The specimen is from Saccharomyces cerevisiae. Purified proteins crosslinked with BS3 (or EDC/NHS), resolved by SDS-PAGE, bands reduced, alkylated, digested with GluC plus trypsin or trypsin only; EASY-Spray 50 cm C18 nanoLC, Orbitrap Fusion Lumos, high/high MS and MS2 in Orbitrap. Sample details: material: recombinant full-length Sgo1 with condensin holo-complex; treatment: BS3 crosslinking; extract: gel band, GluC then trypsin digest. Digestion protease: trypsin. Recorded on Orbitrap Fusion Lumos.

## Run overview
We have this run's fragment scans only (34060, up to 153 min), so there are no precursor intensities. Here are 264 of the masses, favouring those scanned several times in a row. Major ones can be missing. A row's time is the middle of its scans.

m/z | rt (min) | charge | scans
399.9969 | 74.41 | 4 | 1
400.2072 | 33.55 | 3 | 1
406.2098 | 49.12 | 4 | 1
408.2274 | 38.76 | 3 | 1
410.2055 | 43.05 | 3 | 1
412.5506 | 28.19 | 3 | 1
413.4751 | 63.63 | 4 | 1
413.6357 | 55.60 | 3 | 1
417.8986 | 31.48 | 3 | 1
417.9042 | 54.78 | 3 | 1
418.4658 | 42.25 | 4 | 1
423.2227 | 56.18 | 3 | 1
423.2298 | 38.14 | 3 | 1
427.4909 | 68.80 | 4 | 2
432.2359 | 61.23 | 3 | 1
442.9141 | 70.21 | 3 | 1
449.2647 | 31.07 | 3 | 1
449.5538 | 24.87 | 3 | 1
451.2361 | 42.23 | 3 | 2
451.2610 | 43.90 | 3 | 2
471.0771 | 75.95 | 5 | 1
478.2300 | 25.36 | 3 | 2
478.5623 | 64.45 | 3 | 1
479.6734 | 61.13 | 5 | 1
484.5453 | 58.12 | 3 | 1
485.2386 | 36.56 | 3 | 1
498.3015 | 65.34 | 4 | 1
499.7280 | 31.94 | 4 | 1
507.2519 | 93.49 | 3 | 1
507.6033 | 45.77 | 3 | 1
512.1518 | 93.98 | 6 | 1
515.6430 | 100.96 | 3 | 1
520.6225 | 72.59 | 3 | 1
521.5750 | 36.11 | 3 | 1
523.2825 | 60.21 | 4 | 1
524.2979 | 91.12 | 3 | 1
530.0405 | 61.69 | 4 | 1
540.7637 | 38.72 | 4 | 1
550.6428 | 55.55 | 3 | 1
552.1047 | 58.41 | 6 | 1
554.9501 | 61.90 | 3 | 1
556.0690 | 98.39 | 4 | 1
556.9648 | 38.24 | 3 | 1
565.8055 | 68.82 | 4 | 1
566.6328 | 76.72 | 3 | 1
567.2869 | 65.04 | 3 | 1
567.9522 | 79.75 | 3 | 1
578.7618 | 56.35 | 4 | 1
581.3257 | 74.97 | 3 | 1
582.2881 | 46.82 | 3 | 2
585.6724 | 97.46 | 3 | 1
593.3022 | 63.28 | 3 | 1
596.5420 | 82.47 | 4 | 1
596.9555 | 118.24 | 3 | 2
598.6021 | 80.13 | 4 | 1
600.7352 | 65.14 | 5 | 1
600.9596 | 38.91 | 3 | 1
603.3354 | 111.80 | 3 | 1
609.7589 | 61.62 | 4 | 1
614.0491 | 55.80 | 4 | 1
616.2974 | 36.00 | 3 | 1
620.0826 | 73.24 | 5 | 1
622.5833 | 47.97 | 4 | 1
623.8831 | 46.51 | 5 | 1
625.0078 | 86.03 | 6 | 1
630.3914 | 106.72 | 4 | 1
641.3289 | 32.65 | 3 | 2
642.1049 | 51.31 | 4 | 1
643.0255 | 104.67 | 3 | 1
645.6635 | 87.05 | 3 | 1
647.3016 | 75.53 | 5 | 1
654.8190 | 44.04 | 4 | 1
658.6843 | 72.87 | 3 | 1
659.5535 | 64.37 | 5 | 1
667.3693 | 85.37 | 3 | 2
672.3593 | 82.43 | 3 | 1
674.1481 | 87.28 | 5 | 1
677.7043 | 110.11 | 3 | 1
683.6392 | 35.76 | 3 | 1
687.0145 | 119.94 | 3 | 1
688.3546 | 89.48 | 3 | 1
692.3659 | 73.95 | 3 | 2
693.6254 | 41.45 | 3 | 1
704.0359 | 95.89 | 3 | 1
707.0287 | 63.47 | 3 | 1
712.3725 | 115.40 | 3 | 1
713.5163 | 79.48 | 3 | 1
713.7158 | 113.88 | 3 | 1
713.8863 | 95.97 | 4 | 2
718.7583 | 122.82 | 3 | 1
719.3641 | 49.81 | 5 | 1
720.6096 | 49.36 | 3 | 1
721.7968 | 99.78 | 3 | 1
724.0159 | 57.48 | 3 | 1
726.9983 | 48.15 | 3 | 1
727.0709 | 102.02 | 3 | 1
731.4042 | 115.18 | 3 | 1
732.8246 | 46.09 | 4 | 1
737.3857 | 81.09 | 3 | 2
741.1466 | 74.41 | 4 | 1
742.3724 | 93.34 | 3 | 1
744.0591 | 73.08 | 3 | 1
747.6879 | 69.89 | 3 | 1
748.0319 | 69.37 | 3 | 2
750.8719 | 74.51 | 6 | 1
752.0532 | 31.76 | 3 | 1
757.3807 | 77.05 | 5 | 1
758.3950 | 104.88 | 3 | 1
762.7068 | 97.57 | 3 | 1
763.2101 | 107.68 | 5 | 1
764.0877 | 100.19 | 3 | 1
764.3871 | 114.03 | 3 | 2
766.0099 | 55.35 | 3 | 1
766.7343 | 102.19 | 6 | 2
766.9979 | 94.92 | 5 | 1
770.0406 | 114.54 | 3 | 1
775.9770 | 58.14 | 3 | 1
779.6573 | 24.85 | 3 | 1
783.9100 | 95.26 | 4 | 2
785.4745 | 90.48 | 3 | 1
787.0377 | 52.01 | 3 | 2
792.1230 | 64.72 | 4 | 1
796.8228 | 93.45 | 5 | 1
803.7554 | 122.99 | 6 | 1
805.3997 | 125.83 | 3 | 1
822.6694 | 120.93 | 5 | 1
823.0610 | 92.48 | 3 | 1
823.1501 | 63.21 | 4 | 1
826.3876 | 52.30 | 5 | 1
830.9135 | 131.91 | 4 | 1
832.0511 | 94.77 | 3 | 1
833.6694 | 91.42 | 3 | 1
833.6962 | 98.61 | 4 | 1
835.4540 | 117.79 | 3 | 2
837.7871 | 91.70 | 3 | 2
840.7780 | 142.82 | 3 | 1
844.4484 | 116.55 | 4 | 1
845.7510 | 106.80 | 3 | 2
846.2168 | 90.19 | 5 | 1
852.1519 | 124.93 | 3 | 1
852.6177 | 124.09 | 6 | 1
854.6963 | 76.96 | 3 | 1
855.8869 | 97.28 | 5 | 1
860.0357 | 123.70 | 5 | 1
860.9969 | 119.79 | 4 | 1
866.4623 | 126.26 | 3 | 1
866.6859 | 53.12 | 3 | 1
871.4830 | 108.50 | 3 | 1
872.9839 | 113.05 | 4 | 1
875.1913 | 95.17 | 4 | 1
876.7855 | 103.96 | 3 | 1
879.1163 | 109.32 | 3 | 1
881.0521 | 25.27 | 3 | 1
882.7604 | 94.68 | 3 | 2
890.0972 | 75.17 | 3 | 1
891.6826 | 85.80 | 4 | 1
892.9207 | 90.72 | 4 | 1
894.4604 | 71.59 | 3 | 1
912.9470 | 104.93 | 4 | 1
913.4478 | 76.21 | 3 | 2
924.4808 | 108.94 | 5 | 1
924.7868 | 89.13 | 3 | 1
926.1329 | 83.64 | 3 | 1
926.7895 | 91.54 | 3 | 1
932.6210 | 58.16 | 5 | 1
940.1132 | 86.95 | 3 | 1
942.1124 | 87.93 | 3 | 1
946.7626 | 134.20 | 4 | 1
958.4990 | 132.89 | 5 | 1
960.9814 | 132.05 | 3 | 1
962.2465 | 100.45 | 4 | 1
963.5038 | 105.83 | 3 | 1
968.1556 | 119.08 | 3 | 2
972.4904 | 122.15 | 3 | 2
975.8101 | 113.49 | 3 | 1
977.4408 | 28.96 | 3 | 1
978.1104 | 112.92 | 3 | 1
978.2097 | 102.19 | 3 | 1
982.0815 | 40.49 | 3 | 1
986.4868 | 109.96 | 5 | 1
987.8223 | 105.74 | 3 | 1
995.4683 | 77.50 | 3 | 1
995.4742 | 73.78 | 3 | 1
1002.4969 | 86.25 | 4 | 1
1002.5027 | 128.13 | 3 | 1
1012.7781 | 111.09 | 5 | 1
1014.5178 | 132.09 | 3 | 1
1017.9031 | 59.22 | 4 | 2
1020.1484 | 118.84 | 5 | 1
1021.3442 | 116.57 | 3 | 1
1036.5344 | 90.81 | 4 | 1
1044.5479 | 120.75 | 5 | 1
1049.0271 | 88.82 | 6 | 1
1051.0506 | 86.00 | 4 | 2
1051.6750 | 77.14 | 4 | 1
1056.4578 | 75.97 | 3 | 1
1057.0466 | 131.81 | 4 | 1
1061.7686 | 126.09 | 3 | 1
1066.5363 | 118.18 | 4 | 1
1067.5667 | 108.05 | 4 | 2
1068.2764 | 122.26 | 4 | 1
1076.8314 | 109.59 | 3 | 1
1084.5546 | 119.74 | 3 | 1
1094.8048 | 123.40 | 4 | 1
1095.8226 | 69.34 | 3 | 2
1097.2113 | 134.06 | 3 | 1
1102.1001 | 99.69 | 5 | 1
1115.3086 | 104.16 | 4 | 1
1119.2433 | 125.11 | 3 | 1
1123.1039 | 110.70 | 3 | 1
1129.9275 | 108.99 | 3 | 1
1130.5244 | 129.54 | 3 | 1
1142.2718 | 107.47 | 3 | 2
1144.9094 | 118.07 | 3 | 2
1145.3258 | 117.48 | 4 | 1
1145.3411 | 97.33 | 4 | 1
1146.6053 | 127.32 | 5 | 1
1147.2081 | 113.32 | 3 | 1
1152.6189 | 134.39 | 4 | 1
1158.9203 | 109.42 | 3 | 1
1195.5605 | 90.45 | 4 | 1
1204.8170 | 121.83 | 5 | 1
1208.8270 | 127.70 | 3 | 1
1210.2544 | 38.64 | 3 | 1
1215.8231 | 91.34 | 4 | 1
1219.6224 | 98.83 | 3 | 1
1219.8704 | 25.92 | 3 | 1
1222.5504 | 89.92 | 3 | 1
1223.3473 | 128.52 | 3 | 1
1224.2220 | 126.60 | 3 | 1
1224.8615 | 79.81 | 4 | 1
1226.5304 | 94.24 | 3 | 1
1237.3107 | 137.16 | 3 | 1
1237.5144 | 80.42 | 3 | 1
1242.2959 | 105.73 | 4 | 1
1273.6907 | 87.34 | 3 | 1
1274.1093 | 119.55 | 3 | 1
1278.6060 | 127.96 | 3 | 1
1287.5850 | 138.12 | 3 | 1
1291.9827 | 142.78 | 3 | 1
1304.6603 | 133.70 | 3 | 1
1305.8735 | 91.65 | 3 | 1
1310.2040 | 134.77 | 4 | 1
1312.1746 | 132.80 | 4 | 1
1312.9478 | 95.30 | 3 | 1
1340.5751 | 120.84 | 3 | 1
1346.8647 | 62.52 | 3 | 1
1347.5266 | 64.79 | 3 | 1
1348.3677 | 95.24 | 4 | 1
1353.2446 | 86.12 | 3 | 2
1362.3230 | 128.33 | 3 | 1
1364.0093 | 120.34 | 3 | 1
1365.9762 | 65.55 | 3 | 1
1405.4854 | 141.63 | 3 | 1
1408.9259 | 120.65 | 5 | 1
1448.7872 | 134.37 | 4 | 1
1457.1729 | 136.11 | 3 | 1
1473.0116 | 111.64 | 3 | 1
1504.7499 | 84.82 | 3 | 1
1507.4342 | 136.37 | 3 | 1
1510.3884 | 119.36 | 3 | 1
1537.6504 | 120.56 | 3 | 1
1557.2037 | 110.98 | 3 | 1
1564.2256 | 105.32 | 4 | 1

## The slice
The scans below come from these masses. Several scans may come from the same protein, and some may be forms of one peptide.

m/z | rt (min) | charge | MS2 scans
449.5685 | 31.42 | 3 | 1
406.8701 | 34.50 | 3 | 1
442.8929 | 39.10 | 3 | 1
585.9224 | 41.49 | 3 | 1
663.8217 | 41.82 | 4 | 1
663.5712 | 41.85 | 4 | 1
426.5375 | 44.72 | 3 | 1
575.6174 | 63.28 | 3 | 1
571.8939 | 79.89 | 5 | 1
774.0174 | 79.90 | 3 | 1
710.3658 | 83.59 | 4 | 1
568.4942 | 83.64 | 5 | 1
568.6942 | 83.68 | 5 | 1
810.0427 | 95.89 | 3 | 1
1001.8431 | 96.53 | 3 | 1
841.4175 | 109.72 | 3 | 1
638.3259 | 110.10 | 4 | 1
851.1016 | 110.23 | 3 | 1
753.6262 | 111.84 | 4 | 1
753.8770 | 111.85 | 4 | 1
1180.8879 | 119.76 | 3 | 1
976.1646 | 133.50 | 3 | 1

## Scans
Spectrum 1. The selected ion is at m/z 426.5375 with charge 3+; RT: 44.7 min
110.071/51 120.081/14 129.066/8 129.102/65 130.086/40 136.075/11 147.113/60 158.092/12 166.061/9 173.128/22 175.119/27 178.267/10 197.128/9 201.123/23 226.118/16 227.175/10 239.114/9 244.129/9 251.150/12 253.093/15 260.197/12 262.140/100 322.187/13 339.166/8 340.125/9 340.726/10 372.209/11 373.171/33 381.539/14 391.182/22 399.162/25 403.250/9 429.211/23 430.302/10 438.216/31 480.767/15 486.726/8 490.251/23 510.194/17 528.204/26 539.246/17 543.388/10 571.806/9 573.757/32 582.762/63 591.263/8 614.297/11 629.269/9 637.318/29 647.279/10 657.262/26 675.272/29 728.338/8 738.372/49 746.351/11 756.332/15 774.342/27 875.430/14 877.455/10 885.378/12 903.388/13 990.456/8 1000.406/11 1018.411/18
Possible peptides:
#1 ISSDHTFVEDK, probability 0.99
What each peak is: 110.071 imm. H, 120.081 imm. F, 129.102 y1-H2O, 130.086 y1-NH3, 147.113 y1, 173.128 a2, 201.123 b2, 239.114 int. HT, 244.129 y2-H2O, 253.093 int. DH, 262.140 y2, 340.125 int. SDH, 373.171 y3-H2O, 391.182 y3, 429.211 y7-H2O++, 438.216 y7++, 486.726 y8-H2O++, 490.251 y4, 539.246 y9++, 573.757 y10-H2O++, 582.762 y10++, 637.318 y5, 738.372 y6, 875.430 y7, 990.456 y8

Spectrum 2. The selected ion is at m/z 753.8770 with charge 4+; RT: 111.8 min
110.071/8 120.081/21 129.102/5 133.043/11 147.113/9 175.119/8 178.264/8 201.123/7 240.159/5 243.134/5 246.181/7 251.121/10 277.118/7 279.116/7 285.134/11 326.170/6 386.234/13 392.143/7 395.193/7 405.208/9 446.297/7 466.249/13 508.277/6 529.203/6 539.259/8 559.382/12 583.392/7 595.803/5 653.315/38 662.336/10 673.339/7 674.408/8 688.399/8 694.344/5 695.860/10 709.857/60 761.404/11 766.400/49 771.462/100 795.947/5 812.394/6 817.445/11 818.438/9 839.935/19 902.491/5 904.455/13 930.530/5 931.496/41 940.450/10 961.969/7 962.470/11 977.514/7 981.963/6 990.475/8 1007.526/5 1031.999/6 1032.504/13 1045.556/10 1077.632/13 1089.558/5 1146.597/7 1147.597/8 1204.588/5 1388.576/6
Possible peptides:
#1 HFEDIGIQHLDLIFEDGTC(+57.02)PDLSIVK selected as M+1, probability 0.99
What each peak is: 110.071 imm. H, 120.081 imm. F, 129.102 y1-H2O, 133.043 imm. C(cam), 147.113 y1, 201.123 int. LS, 246.181 y2, 277.118 int. FE, 285.134 b2, 326.170 int. PDL, 386.234 y7++, 392.143 int. FED, 446.297 y4, 466.249 y8++, 529.203 b4, 539.259 b9++, 559.382 y5, 595.803 b10++, 653.315 b11++, 674.408 y6, 694.344 b18+++, 709.857 b12++, 766.400 b13++, 771.462 y7, 812.394 b7, 839.935 b14++, 904.455 b15++, 931.496 y8, 940.450 b8, 961.969 b16++, 962.470 b16++ isotope, 981.963 b17-NH3++, 990.475 b17++, 1031.999 b18-H2O++, 1032.504 b18-H2O++ isotope, 1089.558 y10, 1204.588 y11

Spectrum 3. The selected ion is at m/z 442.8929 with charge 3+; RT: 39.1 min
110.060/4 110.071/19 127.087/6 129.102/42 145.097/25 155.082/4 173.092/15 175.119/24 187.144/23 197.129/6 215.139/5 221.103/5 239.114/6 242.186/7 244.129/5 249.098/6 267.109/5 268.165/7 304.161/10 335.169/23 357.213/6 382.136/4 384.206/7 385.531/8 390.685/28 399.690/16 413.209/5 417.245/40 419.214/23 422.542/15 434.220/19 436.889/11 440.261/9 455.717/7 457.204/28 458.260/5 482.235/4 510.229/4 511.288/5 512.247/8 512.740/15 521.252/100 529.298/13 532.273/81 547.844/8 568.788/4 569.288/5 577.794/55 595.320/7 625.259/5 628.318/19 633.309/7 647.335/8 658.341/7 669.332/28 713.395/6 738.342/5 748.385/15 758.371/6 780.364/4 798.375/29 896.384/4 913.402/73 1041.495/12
Possible peptides:
#1 ATLKDEHDLER, probability 0.99
What each peak is: 110.071 imm. H, 145.097 a2, 155.082 b2-H2O, 173.092 b2, 175.119 y1, 187.144 int. TL-CO, 197.129 int. TL-H2O, 215.139 int. TL, 239.114 int. EH-CO, 242.186 int. LK, 244.129 int. KD, 249.098 int. EH-H2O, 267.109 int. EH, 268.165 b3-H2O, 304.161 y2, 335.169 y5++, 357.213 int. LKD, 382.136 int. DEH, 385.531 y9+++, 390.685 y6-H2O++, 399.690 y6++, 417.245 y3, 419.214 y10+++, 436.889 precursor-H2O+++, 455.717 b8++, 457.204 y7++, 458.260 int. TLKD, 510.229 int. KDEH, 511.288 b5-H2O, 512.247 y8-H2O++, 512.740 y8-NH3++, 521.252 y8++, 529.298 b5, 532.273 y4, 568.788 y9-H2O++, 569.288 y9-H2O++ isotope, 577.794 y9++, 628.318 y10++, 658.341 b6, 669.332 y5, 780.364 y6-H2O, 798.375 y6, 913.402 y7, 1041.495 y8

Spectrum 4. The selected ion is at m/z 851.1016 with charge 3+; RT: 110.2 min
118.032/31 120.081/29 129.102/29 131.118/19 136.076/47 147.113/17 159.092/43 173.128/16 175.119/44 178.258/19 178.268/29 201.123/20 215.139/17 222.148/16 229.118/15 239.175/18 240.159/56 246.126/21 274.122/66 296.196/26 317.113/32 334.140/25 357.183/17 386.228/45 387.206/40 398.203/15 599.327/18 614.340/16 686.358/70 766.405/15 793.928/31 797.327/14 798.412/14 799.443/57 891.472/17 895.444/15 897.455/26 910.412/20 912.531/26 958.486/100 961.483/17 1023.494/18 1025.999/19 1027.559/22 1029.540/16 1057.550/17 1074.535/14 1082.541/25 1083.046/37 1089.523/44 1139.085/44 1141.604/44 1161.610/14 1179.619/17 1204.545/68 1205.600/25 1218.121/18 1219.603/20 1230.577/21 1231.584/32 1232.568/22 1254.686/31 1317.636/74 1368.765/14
Possible peptides:
#1 LC(+57.02)LIEEC(+57.02)HQILNDLLSSSHLR selected as M+1, probability 0.99
What each peak is: 175.119 y1, 246.126 a2, 274.122 b2, 387.206 b3, 599.327 y5, 686.358 y6, 799.443 y7, 912.531 y8, 961.483 y16++, 1025.999 y17++, 1027.559 y9, 1082.541 y18++, 1083.046 y18++ isotope, 1139.085 y19++, 1141.604 y10, 1254.686 y11

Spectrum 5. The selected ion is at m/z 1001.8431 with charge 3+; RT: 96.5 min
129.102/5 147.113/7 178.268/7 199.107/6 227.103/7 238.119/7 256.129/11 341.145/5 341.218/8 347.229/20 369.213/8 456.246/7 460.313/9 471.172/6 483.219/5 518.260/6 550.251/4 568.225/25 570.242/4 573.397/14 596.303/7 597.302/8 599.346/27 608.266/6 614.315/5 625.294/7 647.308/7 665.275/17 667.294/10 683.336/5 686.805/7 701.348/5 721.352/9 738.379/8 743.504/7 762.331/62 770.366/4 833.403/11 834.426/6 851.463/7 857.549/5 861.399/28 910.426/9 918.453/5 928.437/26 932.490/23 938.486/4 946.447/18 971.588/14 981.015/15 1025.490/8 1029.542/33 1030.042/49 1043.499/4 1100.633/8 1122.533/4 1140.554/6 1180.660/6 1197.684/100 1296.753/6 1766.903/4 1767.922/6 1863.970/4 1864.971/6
Possible peptides:
#1 PSAISSASSGTPPPPEEDVPENNGILISIK, probability 0.99
What each peak is: 129.102 y1-H2O, 147.113 y1, 199.107 int. TP, 227.103 int. PE, 238.119 b3-H2O, 256.129 b3, 341.145 int. PEN, 341.218 a4, 347.229 y3, 369.213 b4, 456.246 b5, 460.313 y4, 471.172 int. PEED, 518.260 int. PPPPE, 550.251 int. PPPEE, 568.225 int. PPEED, 570.242 int. PEEDV, 573.397 y5, 596.303 b7-H2O, 599.346 y11++, 614.315 b7, 625.294 int. PENNGI, 647.308 int. PPPPEE, 665.275 int. PPPEED, 667.294 int. PPEEDV, 683.336 b8-H2O, 701.348 b8, 743.504 y7, 770.366 b9-H2O, 857.549 y8, 918.453 a11, 928.437 b11-H2O, 932.490 y17++, 946.447 b11, 971.588 y9, 981.015 y18++, 1025.490 b12-H2O, 1029.542 y19++, 1030.042 y19++ isotope, 1043.499 b12, 1100.633 y10, 1122.533 b13-H2O, 1140.554 b13, 1180.660 y11-NH3, 1197.684 y11, 1296.753 y12, 1766.903 y16, 1863.970 y17, 1864.971 y17 isotope

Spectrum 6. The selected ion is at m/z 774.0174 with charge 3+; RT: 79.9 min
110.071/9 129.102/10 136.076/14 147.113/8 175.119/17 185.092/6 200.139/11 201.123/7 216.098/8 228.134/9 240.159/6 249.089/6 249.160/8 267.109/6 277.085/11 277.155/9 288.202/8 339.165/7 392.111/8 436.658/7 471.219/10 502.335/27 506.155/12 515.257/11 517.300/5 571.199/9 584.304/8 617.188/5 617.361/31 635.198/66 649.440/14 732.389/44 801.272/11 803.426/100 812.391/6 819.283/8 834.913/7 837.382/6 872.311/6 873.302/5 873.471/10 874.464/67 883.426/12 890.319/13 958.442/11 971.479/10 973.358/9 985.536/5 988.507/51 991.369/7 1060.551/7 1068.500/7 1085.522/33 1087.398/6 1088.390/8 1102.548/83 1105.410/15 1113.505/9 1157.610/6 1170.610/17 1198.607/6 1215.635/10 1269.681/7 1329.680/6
Possible peptides:
#1 M(+15.99)EDNEPSATNINNAADDTILR, probability 0.99
What each peak is: 175.119 y1, 185.092 int. PS, 200.139 int. NI-CO, 216.098 int. TN, 228.134 int. NI, 249.089 a2, 277.085 b2, 288.202 y2, 392.111 b3, 471.219 int. PSATN, 502.335 y4, 506.155 b4, 571.199 b5-CH4SO, 584.304 int. PSATNI, 617.188 b5-H2O, 617.361 y5, 635.198 b5, 732.389 y6, 801.272 b7-H2O, 803.426 y7, 819.283 b7, 834.913 y16-NH3++, 872.311 b8-H2O, 873.302 b8-NH3, 874.464 y8, 890.319 b8, 971.479 y9-NH3, 973.358 b9-H2O, 988.507 y9, 991.369 b9, 1085.522 y10-NH3, 1087.398 b10-H2O, 1088.390 b10-NH3, 1102.548 y10, 1105.410 b10, 1198.607 y11-NH3, 1215.635 y11, 1329.680 y12

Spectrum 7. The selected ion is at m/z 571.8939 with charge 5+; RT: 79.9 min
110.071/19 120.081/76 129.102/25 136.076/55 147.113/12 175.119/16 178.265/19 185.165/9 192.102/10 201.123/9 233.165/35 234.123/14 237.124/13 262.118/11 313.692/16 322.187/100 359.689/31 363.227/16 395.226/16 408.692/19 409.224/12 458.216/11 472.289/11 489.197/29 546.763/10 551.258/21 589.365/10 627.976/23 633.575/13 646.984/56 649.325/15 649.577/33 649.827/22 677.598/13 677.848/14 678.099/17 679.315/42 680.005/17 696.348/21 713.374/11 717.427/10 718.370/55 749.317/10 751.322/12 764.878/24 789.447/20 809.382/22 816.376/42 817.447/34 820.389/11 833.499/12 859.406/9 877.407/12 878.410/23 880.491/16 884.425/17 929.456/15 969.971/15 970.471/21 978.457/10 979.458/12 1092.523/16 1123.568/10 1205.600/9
Possible peptides:
#1 FIRPGM(+15.99)VVGPQQHWLYLHQNDFR selected as M+1, probability 0.98
What each peak is: 110.071 imm. H, 120.081 imm. F, 136.076 imm. Y, 175.119 y1, 233.165 a2, 322.187 y2, 359.689 b6++, 408.692 y6++, 409.224 b7++, 458.216 int. RPGM(+15.99), 546.763 y8++, 551.258 y4, 627.976 y14+++, 646.984 y15+++, 679.315 y5, 680.005 y16+++, 696.348 y10++, 718.370 b6, 764.878 y11++, 789.447 a7, 816.376 y6, 817.447 b7, 820.389 y12-NH3++, 884.425 y13-NH3++, 929.456 y7, 969.971 y15++, 970.471 y15++ isotope, 1092.523 y8, 1205.600 y9

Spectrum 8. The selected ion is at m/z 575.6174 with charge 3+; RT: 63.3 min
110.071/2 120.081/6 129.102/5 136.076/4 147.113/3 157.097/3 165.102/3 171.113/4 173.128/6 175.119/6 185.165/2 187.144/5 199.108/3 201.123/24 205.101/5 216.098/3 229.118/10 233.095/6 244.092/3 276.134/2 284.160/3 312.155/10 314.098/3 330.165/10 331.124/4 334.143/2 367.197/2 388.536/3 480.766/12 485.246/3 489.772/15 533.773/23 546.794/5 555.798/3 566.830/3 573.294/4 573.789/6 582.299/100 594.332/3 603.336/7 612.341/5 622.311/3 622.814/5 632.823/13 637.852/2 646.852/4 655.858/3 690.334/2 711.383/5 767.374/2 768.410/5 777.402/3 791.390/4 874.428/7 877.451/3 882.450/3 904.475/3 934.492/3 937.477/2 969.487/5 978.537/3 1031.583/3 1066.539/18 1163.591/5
Possible peptides:
#1 DLTMTPPSNGHGALSAR, probability 0.99
What each peak is: 110.071 imm. H, 171.113 int. TP-CO, 175.119 y1, 199.108 int. TP, 201.123 a2, 205.101 int. TM-CO, 229.118 b2, 233.095 int. TM, 312.155 b3-H2O, 330.165 b3, 334.143 int. TMT, 485.246 y10++, 533.773 y11++, 573.294 y12-H2O++, 573.789 y12-NH3++, 582.299 y12++, 632.823 y13++, 711.383 y7, 768.410 y8, 882.450 y9, 969.487 y10, 1066.539 y11, 1163.591 y12

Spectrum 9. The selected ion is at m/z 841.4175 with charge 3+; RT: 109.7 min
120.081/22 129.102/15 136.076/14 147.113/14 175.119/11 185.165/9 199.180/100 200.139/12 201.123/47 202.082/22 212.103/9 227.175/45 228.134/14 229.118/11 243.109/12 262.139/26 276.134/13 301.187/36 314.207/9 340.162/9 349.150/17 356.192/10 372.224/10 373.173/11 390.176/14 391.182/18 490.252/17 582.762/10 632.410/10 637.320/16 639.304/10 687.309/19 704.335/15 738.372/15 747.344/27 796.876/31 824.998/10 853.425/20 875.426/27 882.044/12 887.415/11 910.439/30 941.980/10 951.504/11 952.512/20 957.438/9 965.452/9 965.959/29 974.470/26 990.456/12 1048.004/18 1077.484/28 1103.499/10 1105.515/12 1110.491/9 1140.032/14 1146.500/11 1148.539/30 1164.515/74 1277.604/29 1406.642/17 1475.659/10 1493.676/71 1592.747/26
Compared with scan 1, this peptide measures about 1244.64 Da heavier. Shared peaks include scan 1's y2, y3, y4, y5, y6, y7, y8 and y10++.
Possible peptides:
#1 LLSNFQNLVSEISSDHTFVEDK, probability 0.99
What each peak is: 120.081 imm. F, 129.102 y1-H2O, 147.113 y1, 199.180 a2, 200.139 int. NL-CO, 201.123 int. LS, 202.082 int. SN, 227.175 b2, 228.134 int. NL, 229.118 int. VE, 243.109 int. QN, 262.139 y2, 276.134 int. FQ, 314.207 b3, 349.150 int. SNF, 356.192 int. QNL, 373.173 y3-H2O, 390.176 int. NFQ, 391.182 y3, 490.252 y4, 582.762 y10++, 637.320 y5, 639.304 y11++, 738.372 y6, 747.344 y13++, 796.876 y14++, 853.425 y15++, 875.426 y7, 910.439 y16++, 965.959 y17-NH3++, 974.470 y17++, 990.456 y8, 1048.004 y18++, 1077.484 y9, 1140.032 y20-NH3++, 1146.500 y10-H2O, 1148.539 y20++, 1164.515 y10, 1277.604 y11, 1406.642 y12, 1475.659 y13-H2O, 1493.676 y13, 1592.747 y14

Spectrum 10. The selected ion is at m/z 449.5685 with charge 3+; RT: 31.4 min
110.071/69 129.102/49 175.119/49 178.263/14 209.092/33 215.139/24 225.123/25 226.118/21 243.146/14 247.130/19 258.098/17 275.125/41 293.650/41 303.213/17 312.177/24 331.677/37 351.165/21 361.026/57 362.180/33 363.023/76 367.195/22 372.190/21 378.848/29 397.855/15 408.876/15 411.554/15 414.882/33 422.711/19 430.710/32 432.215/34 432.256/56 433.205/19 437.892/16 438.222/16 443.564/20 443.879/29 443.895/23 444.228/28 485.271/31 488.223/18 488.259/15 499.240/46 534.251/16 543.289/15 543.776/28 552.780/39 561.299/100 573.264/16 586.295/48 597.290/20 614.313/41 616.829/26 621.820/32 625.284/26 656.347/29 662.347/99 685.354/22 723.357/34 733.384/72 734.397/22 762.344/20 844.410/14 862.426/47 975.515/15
Possible peptides:
#1 NKEIEATEERK, probability 0.99
What each peak is: 129.102 y1-H2O, 226.118 b2-NH3, 243.146 b2, 303.213 y2, 331.677 y5++, 367.195 y6++, 372.190 b3, 411.554 y10+++, 422.711 y7-H2O++, 432.256 y3, 443.564 precursor-H2O+++, 443.895 precursor-NH3+++, 444.228 precursor-NH3+++ isotope, 485.271 b4, 488.259 y8++, 543.289 y4-H2O, 543.776 y9-H2O++, 552.780 y9++, 561.299 y4, 597.290 b5-NH3, 614.313 b5, 616.829 y10++, 662.347 y5, 685.354 b6, 733.384 y6, 844.410 y7-H2O, 862.426 y7, 975.515 y8

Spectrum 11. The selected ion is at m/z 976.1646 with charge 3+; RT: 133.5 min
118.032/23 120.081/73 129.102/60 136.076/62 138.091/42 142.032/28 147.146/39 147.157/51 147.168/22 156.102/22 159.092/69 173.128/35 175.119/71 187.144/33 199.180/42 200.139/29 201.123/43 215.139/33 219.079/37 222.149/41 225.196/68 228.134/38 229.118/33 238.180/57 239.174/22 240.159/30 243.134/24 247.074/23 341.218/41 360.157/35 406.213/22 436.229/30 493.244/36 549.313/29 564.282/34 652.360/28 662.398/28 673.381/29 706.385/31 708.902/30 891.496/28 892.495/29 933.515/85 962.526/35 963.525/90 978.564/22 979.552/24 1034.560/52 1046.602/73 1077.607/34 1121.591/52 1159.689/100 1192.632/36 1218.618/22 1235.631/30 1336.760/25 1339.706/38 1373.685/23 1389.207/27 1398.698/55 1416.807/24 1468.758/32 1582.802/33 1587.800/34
Possible peptides:
#1 DMLLTSQVQTNINQFDSSLQILFNR selected as M+1, probability 0.85
What each peak is: 120.081 imm. F, 175.119 y1, 219.079 a2, 247.074 b2, 360.157 b3, 436.229 y3, 549.313 y4, 662.398 y5, 1077.607 y9, 1192.632 y10, 1218.618 y21-NH3++, 1339.706 y11

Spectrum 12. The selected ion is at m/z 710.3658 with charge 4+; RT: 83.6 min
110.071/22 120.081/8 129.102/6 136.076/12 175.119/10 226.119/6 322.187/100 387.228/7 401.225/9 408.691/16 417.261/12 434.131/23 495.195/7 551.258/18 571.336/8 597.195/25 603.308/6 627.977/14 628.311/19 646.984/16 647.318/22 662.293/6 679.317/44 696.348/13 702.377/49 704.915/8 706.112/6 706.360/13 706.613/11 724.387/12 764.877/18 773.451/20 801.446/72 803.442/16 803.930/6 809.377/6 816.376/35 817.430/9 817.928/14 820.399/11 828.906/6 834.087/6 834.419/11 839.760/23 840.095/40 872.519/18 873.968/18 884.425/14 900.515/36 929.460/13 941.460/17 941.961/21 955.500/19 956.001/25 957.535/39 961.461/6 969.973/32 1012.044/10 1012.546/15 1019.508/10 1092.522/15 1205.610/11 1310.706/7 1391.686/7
Possible peptides:
#1 FIRPGMVVGPQQHWLYLHQNDFR, probability 0.99
What each peak is: 110.071 imm. H, 120.081 imm. F, 136.076 imm. Y, 175.119 y1, 226.119 int. PQ, 322.187 y2, 401.225 b7++, 408.691 y6++, 417.261 b3, 495.195 int. HQND, 551.258 y4, 571.336 b5, 603.308 y9++, 627.977 y14+++, 628.311 y14+++ isotope, 646.984 y15+++, 647.318 y15+++ isotope, 662.293 y5-NH3, 679.317 y5, 696.348 y10++, 702.377 b6, 706.112 precursor-NH3++++, 706.360 precursor-NH3++++ isotope, 706.613 precursor-NH3++++ 2nd isotope, 724.387 b13++, 764.877 y11++, 773.451 a7, 801.446 b7, 816.376 y6, 817.430 b14++, 817.928 b14++ isotope, 820.399 y12-NH3++, 828.906 y12++, 839.760 b21+++, 840.095 b21+++ isotope, 872.519 a8, 873.968 b15++, 884.425 y13-NH3++, 900.515 b8, 929.460 y7, 941.460 y14++, 941.961 y14++ isotope, 955.500 b16++, 956.001 b16++ isotope, 957.535 b9, 961.461 y15-NH3++, 969.973 y15++, 1012.044 b17++, 1012.546 b17++ isotope, 1019.508 y16++, 1092.522 y8, 1205.610 y9, 1310.706 b12, 1391.686 y10

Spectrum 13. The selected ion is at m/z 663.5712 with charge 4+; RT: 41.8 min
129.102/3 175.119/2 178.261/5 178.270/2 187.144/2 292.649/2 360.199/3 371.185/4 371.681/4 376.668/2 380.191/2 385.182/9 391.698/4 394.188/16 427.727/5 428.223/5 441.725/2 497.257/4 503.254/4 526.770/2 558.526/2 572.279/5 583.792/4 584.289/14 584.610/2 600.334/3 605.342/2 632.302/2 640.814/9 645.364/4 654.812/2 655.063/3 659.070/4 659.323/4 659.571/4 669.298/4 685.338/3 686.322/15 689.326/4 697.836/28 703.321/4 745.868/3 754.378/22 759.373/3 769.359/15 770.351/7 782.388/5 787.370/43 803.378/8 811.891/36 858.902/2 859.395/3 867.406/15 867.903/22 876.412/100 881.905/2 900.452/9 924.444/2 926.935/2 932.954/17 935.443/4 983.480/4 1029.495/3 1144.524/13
Possible peptides:
#1 KGQNGSNTIEDINNNRNPTSHANR, probability 0.99
What each peak is: 175.119 y1, 292.649 y5++, 360.199 y3, 385.182 b8-H2O++, 391.698 y7++, 394.188 b8++, 428.223 b4, 441.725 b9-H2O++, 497.257 y4, 503.254 y13+++, 526.770 y9++, 572.279 b6, 583.792 y10++, 584.289 y5, 584.610 y15+++, 632.302 y11-NH3++, 640.814 y11++, 659.070 precursor-H2O++++, 659.323 precursor-H2O++++ isotope, 659.571 precursor-H2O++++ 2nd isotope, 669.298 b7-NH3, 685.338 y6, 686.322 b7, 689.326 y12-NH3++, 697.836 y12++, 745.868 y13-NH3++, 754.378 y13++, 759.373 a8, 769.359 b8-H2O, 782.388 y7, 787.370 b8, 803.378 y14-NH3++, 811.891 y14++, 867.406 y15-H2O++, 867.903 y15-NH3++, 876.412 y15++, 900.452 b9, 924.444 y16-NH3++, 926.935 b17-NH3++, 932.954 y16++, 935.443 b17++, 983.480 y17++, 1029.495 b10, 1144.524 b11

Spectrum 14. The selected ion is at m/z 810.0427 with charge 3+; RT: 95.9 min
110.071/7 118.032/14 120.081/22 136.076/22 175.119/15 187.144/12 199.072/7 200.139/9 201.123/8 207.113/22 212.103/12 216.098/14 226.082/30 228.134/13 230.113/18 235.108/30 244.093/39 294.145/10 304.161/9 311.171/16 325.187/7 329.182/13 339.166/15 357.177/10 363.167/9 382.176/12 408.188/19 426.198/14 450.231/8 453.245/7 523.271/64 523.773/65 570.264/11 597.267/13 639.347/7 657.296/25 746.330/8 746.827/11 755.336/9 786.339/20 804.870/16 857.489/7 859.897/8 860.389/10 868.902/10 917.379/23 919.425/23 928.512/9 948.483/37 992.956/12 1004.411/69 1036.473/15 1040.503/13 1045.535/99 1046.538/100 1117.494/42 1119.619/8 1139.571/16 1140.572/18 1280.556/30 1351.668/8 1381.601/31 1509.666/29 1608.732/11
Possible peptides:
#1 ENLSFTQVQTYLSMESHEER, probability 0.99
What each peak is: 110.071 imm. H, 120.081 imm. F, 136.076 imm. Y, 175.119 y1, 200.139 int. NL-CO, 201.123 int. LS, 207.113 int. SF-CO, 212.103 int. TQ-H2O, 216.098 a2, 226.082 b2-H2O, 228.134 int. NL, 230.113 int. TQ, 235.108 int. SF, 244.093 b2, 304.161 y2, 329.182 a3, 339.166 b3-H2O, 357.177 b3, 426.198 b4-H2O, 570.264 y4, 657.296 y5, 746.330 y12-H2O++, 746.827 y12-NH3++, 755.336 y12++, 786.339 y6, 804.870 y13++, 859.897 y14-H2O++, 860.389 y14-NH3++, 868.902 y14++, 917.379 y7, 919.425 y15++, 992.956 y16++, 1004.411 y8, 1036.473 y17++, 1117.494 y9, 1280.556 y10, 1381.601 y11, 1509.666 y12, 1608.732 y13

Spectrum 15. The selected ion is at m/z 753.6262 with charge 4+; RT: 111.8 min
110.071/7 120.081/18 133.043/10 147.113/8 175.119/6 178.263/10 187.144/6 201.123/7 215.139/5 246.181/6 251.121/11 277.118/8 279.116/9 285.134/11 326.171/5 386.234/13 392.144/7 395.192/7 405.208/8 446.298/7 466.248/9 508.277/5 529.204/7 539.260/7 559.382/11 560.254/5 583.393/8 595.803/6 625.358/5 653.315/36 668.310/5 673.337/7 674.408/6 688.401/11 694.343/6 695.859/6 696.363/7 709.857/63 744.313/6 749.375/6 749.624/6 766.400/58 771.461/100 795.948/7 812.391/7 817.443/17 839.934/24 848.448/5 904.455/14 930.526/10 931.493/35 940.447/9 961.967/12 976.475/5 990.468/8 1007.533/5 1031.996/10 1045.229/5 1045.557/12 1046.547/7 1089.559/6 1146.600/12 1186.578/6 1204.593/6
Possible peptides:
#1 HFEDIGIQHLDLIFEDGTC(+57.02)PDLSIVK, probability 0.99
What each peak is: 110.071 imm. H, 120.081 imm. F, 133.043 imm. C(cam), 147.113 y1, 201.123 int. LS, 215.139 y4-NH3++, 246.181 y2, 277.118 int. FE, 285.134 b2, 326.171 int. PDL, 386.234 y7++, 392.144 int. FED, 446.298 y4, 466.248 y8++, 529.204 b4, 539.260 b9++, 559.382 y5, 595.803 b10++, 625.358 int. PDLSIV, 653.315 b11++, 674.408 y6, 694.343 b18+++, 709.857 b12++, 749.375 precursor-NH3++++, 749.624 precursor-NH3++++ isotope, 766.400 b13++, 771.461 y7, 812.391 b7, 839.934 b14++, 904.455 b15++, 931.493 y8, 940.447 b8, 961.967 b16++, 1031.996 b18-H2O++, 1089.559 y10, 1186.578 y11-H2O, 1204.593 y11

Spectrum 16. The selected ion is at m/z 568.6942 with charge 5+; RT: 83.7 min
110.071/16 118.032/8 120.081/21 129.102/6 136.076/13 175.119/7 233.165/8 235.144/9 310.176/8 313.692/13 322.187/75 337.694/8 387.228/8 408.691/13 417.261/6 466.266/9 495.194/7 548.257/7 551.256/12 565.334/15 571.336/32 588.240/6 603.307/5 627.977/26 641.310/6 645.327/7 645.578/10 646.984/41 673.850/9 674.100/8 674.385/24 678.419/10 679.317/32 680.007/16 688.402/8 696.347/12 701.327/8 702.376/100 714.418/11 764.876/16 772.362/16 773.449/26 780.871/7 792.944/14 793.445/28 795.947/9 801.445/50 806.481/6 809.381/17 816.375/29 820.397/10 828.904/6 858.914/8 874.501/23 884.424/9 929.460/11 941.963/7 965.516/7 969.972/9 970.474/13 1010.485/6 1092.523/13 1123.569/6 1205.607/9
Possible peptides:
#1 FIRPGMVVGPQQHWLYLHQNDFR selected as M+1, probability 0.99
What each peak is: 110.071 imm. H, 120.081 imm. F, 136.076 imm. Y, 175.119 y1, 233.165 a2, 322.187 y2, 408.691 y6++, 417.261 b3, 495.194 int. HQND, 551.256 y4, 571.336 b5, 603.307 y9++, 627.977 y14+++, 646.984 y15+++, 674.385 a6, 679.317 y5, 680.007 y16+++, 696.347 y10++, 702.376 b6, 764.876 y11++, 773.449 a7, 801.445 b7, 816.375 y6, 820.397 y12-NH3++, 828.904 y12++, 884.424 y13-NH3++, 929.460 y7, 969.972 y15++, 970.474 y15++ isotope, 1092.523 y8, 1205.607 y9

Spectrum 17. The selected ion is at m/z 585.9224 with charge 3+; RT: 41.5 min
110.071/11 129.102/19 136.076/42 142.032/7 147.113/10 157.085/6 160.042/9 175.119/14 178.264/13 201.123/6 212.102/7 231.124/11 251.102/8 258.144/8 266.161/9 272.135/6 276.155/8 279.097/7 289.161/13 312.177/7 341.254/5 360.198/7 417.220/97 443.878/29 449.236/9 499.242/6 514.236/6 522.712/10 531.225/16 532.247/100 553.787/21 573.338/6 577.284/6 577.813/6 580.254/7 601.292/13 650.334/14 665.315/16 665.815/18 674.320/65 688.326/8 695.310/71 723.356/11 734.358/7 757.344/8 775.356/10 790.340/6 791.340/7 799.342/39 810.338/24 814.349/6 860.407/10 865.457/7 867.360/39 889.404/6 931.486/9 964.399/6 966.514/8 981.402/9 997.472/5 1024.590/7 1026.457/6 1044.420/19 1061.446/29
Possible peptides:
#1 KHGFMSSNGDYDGANR, probability 0.99
What each peak is: 110.071 imm. H, 136.076 imm. Y, 175.119 y1, 251.102 int. DY-CO, 266.161 b2, 272.135 y2-NH3, 279.097 int. DY, 289.161 y2, 360.198 y3, 417.220 y4, 514.236 y5-H2O, 522.712 b10-NH3++, 531.225 b10++, 532.247 y5, 601.292 b5, 688.326 b6, 695.310 y6, 757.344 b7-H2O, 775.356 b7, 810.338 y7, 867.360 y8, 889.404 b8, 981.402 y9, 1044.420 b10-NH3, 1061.446 b10

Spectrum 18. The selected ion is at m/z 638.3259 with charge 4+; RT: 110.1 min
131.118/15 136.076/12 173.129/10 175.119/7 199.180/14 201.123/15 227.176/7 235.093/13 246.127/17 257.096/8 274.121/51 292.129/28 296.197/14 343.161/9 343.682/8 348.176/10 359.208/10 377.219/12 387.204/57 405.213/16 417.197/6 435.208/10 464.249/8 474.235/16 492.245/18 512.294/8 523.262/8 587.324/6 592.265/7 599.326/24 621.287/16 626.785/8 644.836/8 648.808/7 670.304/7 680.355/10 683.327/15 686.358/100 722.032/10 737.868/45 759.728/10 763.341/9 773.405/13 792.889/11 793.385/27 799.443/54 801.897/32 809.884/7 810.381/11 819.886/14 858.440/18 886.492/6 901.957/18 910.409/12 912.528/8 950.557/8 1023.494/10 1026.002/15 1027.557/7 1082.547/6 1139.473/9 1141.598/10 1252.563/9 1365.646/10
Possible peptides:
#1 LC(+57.02)LIEEC(+57.02)HQILNDLLSSSHLR, probability 0.99
What each peak is: 173.129 int. LS-CO, 175.119 y1, 199.180 int. LI-CO, 201.123 int. LS, 227.176 int. LI, 246.127 a2, 274.121 b2, 343.161 int. LND, 343.682 y6++, 359.208 a3, 387.204 b3, 512.294 y4, 592.265 b9++, 599.326 y5, 648.808 b10++, 686.358 y6, 722.032 y18+++, 759.728 y19+++, 799.443 y7, 819.886 b13++, 912.528 y8, 1026.002 y17++, 1027.557 y9, 1082.547 y18++, 1141.598 y10

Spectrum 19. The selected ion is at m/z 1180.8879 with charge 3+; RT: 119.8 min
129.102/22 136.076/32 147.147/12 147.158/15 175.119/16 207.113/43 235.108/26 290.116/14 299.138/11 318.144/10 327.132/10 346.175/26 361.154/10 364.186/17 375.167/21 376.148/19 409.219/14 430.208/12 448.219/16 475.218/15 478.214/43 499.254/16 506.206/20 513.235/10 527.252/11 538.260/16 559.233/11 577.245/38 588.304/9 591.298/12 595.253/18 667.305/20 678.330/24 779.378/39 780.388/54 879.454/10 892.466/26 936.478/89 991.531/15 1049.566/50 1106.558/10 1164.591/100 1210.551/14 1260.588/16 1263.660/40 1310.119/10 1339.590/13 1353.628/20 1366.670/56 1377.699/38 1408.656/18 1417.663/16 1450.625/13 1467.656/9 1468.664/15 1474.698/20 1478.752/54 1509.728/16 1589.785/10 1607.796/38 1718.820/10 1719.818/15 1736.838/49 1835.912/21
Possible peptides:
#1 SFTGMAIQSVVMANDHDQELPYDVITSLKSDE, probability 0.90
What each peak is: 136.076 imm. Y, 207.113 a2, 235.108 b2, 290.116 int. TGM, 318.144 b3-H2O, 361.154 int. TGMA, 375.167 b4-H2O, 376.148 int. PYD, 475.218 int. PYDV, 478.214 y4, 506.206 b5-H2O, 577.245 b6-H2O, 588.304 int. PYDVI, 591.298 y5, 595.253 b6, 678.330 y6, 779.378 y7, 892.466 y8, 991.531 y9, 1106.558 y10, 1210.551 y21++, 1366.670 y12, 1408.656 y25-NH3++, 1719.818 y15-NH3

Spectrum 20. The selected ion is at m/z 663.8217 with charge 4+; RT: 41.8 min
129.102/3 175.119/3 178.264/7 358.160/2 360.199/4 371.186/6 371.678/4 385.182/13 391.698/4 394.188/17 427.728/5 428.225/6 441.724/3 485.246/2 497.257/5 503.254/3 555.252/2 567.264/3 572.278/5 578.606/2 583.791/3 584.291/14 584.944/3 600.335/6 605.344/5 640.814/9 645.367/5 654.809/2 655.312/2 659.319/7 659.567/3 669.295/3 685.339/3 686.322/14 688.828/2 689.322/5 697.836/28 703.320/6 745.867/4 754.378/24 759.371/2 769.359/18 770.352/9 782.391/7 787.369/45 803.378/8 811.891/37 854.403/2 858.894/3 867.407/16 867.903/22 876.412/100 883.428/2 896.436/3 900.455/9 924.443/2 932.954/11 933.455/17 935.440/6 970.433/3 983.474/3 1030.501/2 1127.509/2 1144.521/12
Possible peptides:
#1 KGQNGSNTIEDINNNRNPTSHANR selected as M+1, probability 0.99
What each peak is: 175.119 y1, 358.160 int. IED, 360.199 y3, 385.182 b8-H2O++, 391.698 y7++, 394.188 b8++, 428.225 b4, 441.724 b9-H2O++, 485.246 b5, 497.257 y4, 503.254 y13+++, 555.252 b6-NH3, 567.264 y5-NH3, 572.278 b6, 583.791 y10++, 584.291 y5, 640.814 y11++, 659.319 precursor-NH3++++, 659.567 precursor-NH3++++ isotope, 669.295 b7-NH3, 685.339 y6, 686.322 b7, 688.828 y12-H2O++, 689.322 y12-NH3++, 697.836 y12++, 745.867 y13-NH3++, 754.378 y13++, 759.371 a8, 769.359 b8-H2O, 782.391 y7, 787.369 b8, 803.378 y14-NH3++, 811.891 y14++, 867.407 y15-H2O++, 867.903 y15-NH3++, 876.412 y15++, 883.428 b9-NH3, 896.436 y8, 900.455 b9, 924.443 y16-NH3++, 932.954 y16++, 933.455 y16++ isotope, 935.440 b17++, 983.474 y17++, 1144.521 b11

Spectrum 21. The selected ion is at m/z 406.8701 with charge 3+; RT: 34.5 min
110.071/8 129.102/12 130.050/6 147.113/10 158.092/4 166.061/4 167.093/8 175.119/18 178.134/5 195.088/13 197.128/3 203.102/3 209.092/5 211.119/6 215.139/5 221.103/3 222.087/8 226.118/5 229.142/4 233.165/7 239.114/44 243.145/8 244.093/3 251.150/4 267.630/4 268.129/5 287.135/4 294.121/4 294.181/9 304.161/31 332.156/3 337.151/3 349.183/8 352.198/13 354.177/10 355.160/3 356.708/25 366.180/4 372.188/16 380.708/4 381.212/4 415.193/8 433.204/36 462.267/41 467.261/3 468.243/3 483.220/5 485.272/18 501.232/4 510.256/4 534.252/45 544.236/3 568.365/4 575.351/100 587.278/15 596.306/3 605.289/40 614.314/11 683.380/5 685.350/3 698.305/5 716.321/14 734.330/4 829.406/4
Compared with scan 10, this peptide measures about 128.10 Da lighter. The peaks in common include scan 10's b2, b3, b4, b5 and b6. Shifted by that mass, divided by the ion's charge: that scan's y2 to 175.119 (y1 here), y3 to 304.161 (y2 here), y4 to 433.204 (y3 here), y5 to 534.252 (y4 here), y5++ to 267.630 (y4++ here).
Possible peptides:
#1 NKEIEATEER, probability 0.99
What each peak is: 158.092 y1-NH3, 175.119 y1, 226.118 b2-NH3, 243.145 b2, 267.630 y4++, 287.135 y2-NH3, 304.161 y2, 354.177 b3-H2O, 355.160 b3-NH3, 372.188 b3, 415.193 y3-H2O, 433.204 y3, 467.261 b4-H2O, 468.243 b4-NH3, 485.272 b4, 534.252 y4, 587.278 y5-H2O, 596.306 b5-H2O, 605.289 y5, 614.314 b5, 685.350 b6, 716.321 y6-H2O, 734.330 y6, 829.406 y7-H2O

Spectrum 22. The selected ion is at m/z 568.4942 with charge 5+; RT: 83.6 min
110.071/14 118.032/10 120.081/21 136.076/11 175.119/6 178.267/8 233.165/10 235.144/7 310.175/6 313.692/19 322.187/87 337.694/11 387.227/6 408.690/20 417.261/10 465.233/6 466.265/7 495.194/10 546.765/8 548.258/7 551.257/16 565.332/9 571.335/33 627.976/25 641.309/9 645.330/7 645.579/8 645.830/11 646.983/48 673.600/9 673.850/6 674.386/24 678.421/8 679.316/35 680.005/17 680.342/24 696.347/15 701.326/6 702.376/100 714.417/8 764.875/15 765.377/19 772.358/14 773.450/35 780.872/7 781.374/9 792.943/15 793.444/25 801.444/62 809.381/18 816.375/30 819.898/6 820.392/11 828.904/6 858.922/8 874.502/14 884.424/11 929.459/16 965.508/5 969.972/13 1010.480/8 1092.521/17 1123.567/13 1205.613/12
The same neutral mass as scan 12, at another charge and at about the same time. Recurring here: scan 12's y8, y9, y10++, y11++, y12++, y14+++, y15++ and y15+++.
Possible peptides:
#1 FIRPGMVVGPQQHWLYLHQNDFR, probability 0.99
What each peak is: 110.071 imm. H, 120.081 imm. F, 136.076 imm. Y, 175.119 y1, 233.165 a2, 322.187 y2, 408.690 y6++, 417.261 b3, 465.233 y7++, 495.194 int. HQND, 546.765 y8++, 551.257 y4, 571.335 b5, 627.976 y14+++, 646.983 y15+++, 679.316 y5, 680.005 y16+++, 680.342 y16+++ isotope, 696.347 y10++, 702.376 b6, 764.875 y11++, 765.377 y11++ isotope, 773.450 a7, 801.444 b7, 816.375 y6, 819.898 y12-H2O++, 820.392 y12-NH3++, 828.904 y12++, 884.424 y13-NH3++, 929.459 y7, 969.972 y15++, 1092.521 y8, 1205.613 y9

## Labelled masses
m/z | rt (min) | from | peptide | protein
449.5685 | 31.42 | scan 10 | NKEIEATEERK | RET2
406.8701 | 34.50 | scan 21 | NKEIEATEER | RET2
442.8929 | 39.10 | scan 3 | ATLKDEHDLER | NIP1
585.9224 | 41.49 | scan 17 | KHGFMSSNGDYDGANR | RET2
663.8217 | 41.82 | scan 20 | KGQNGSNTIEDINNNRNPTSHANR selected as M+1 | CDC14
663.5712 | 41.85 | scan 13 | KGQNGSNTIEDINNNRNPTSHANR | CDC14
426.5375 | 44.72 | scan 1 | ISSDHTFVEDK | RET2
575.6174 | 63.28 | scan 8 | DLTMTPPSNGHGALSAR | CDC14
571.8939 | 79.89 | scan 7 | FIRPGM(+15.99)VVGPQQHWLYLHQNDFR selected as M+1 | CDC14
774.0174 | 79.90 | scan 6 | M(+15.99)EDNEPSATNINNAADDTILR | CDC14
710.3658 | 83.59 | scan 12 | FIRPGMVVGPQQHWLYLHQNDFR | CDC14
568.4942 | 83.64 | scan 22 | FIRPGMVVGPQQHWLYLHQNDFR | CDC14
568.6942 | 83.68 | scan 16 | FIRPGMVVGPQQHWLYLHQNDFR selected as M+1 | CDC14
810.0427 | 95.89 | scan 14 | ENLSFTQVQTYLSMESHEER | RET2
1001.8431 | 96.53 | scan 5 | PSAISSASSGTPPPPEEDVPENNGILISIK | RET2
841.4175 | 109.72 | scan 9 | LLSNFQNLVSEISSDHTFVEDK | RET2
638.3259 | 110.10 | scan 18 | LC(+57.02)LIEEC(+57.02)HQILNDLLSSSHLR | NIP1
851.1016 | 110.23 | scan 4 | LC(+57.02)LIEEC(+57.02)HQILNDLLSSSHLR selected as M+1 | NIP1
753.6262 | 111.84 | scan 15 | HFEDIGIQHLDLIFEDGTC(+57.02)PDLSIVK | CDC14
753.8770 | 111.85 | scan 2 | HFEDIGIQHLDLIFEDGTC(+57.02)PDLSIVK selected as M+1 | CDC14
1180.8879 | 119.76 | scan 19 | SFTGMAIQSVVMANDHDQELPYDVITSLKSDE | RET2
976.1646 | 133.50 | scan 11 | DMLLTSQVQTNINQFDSSLQILFNR selected as M+1 | NIP1

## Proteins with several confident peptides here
- Scans 1, 5, 9, 10, 14, 17, 19 and 21: 8 peptides of Coatomer subunit delta (RET2, P43621). These scans cover residues 32-53, 125-144, 152-162, 176-191, 267-296 and 511-542 of its 546 residues.
- Scans 2, 6, 7, 8, 12, 13, 15, 16, 20 and 22: 5 peptides of Tyrosine-protein phosphatase CDC14 (CDC14, Q00684). These scans cover residues 238-263, 315-337, 389-405, 435-458 and 500-520 of its 551 residues.
- Scans 3, 4, 11 and 18: 3 peptides of Eukaryotic translation initiation factor 3 subunit C (NIP1, P32497). These scans cover residues 417-427, 521-545 and 557-577 of its 812 residues.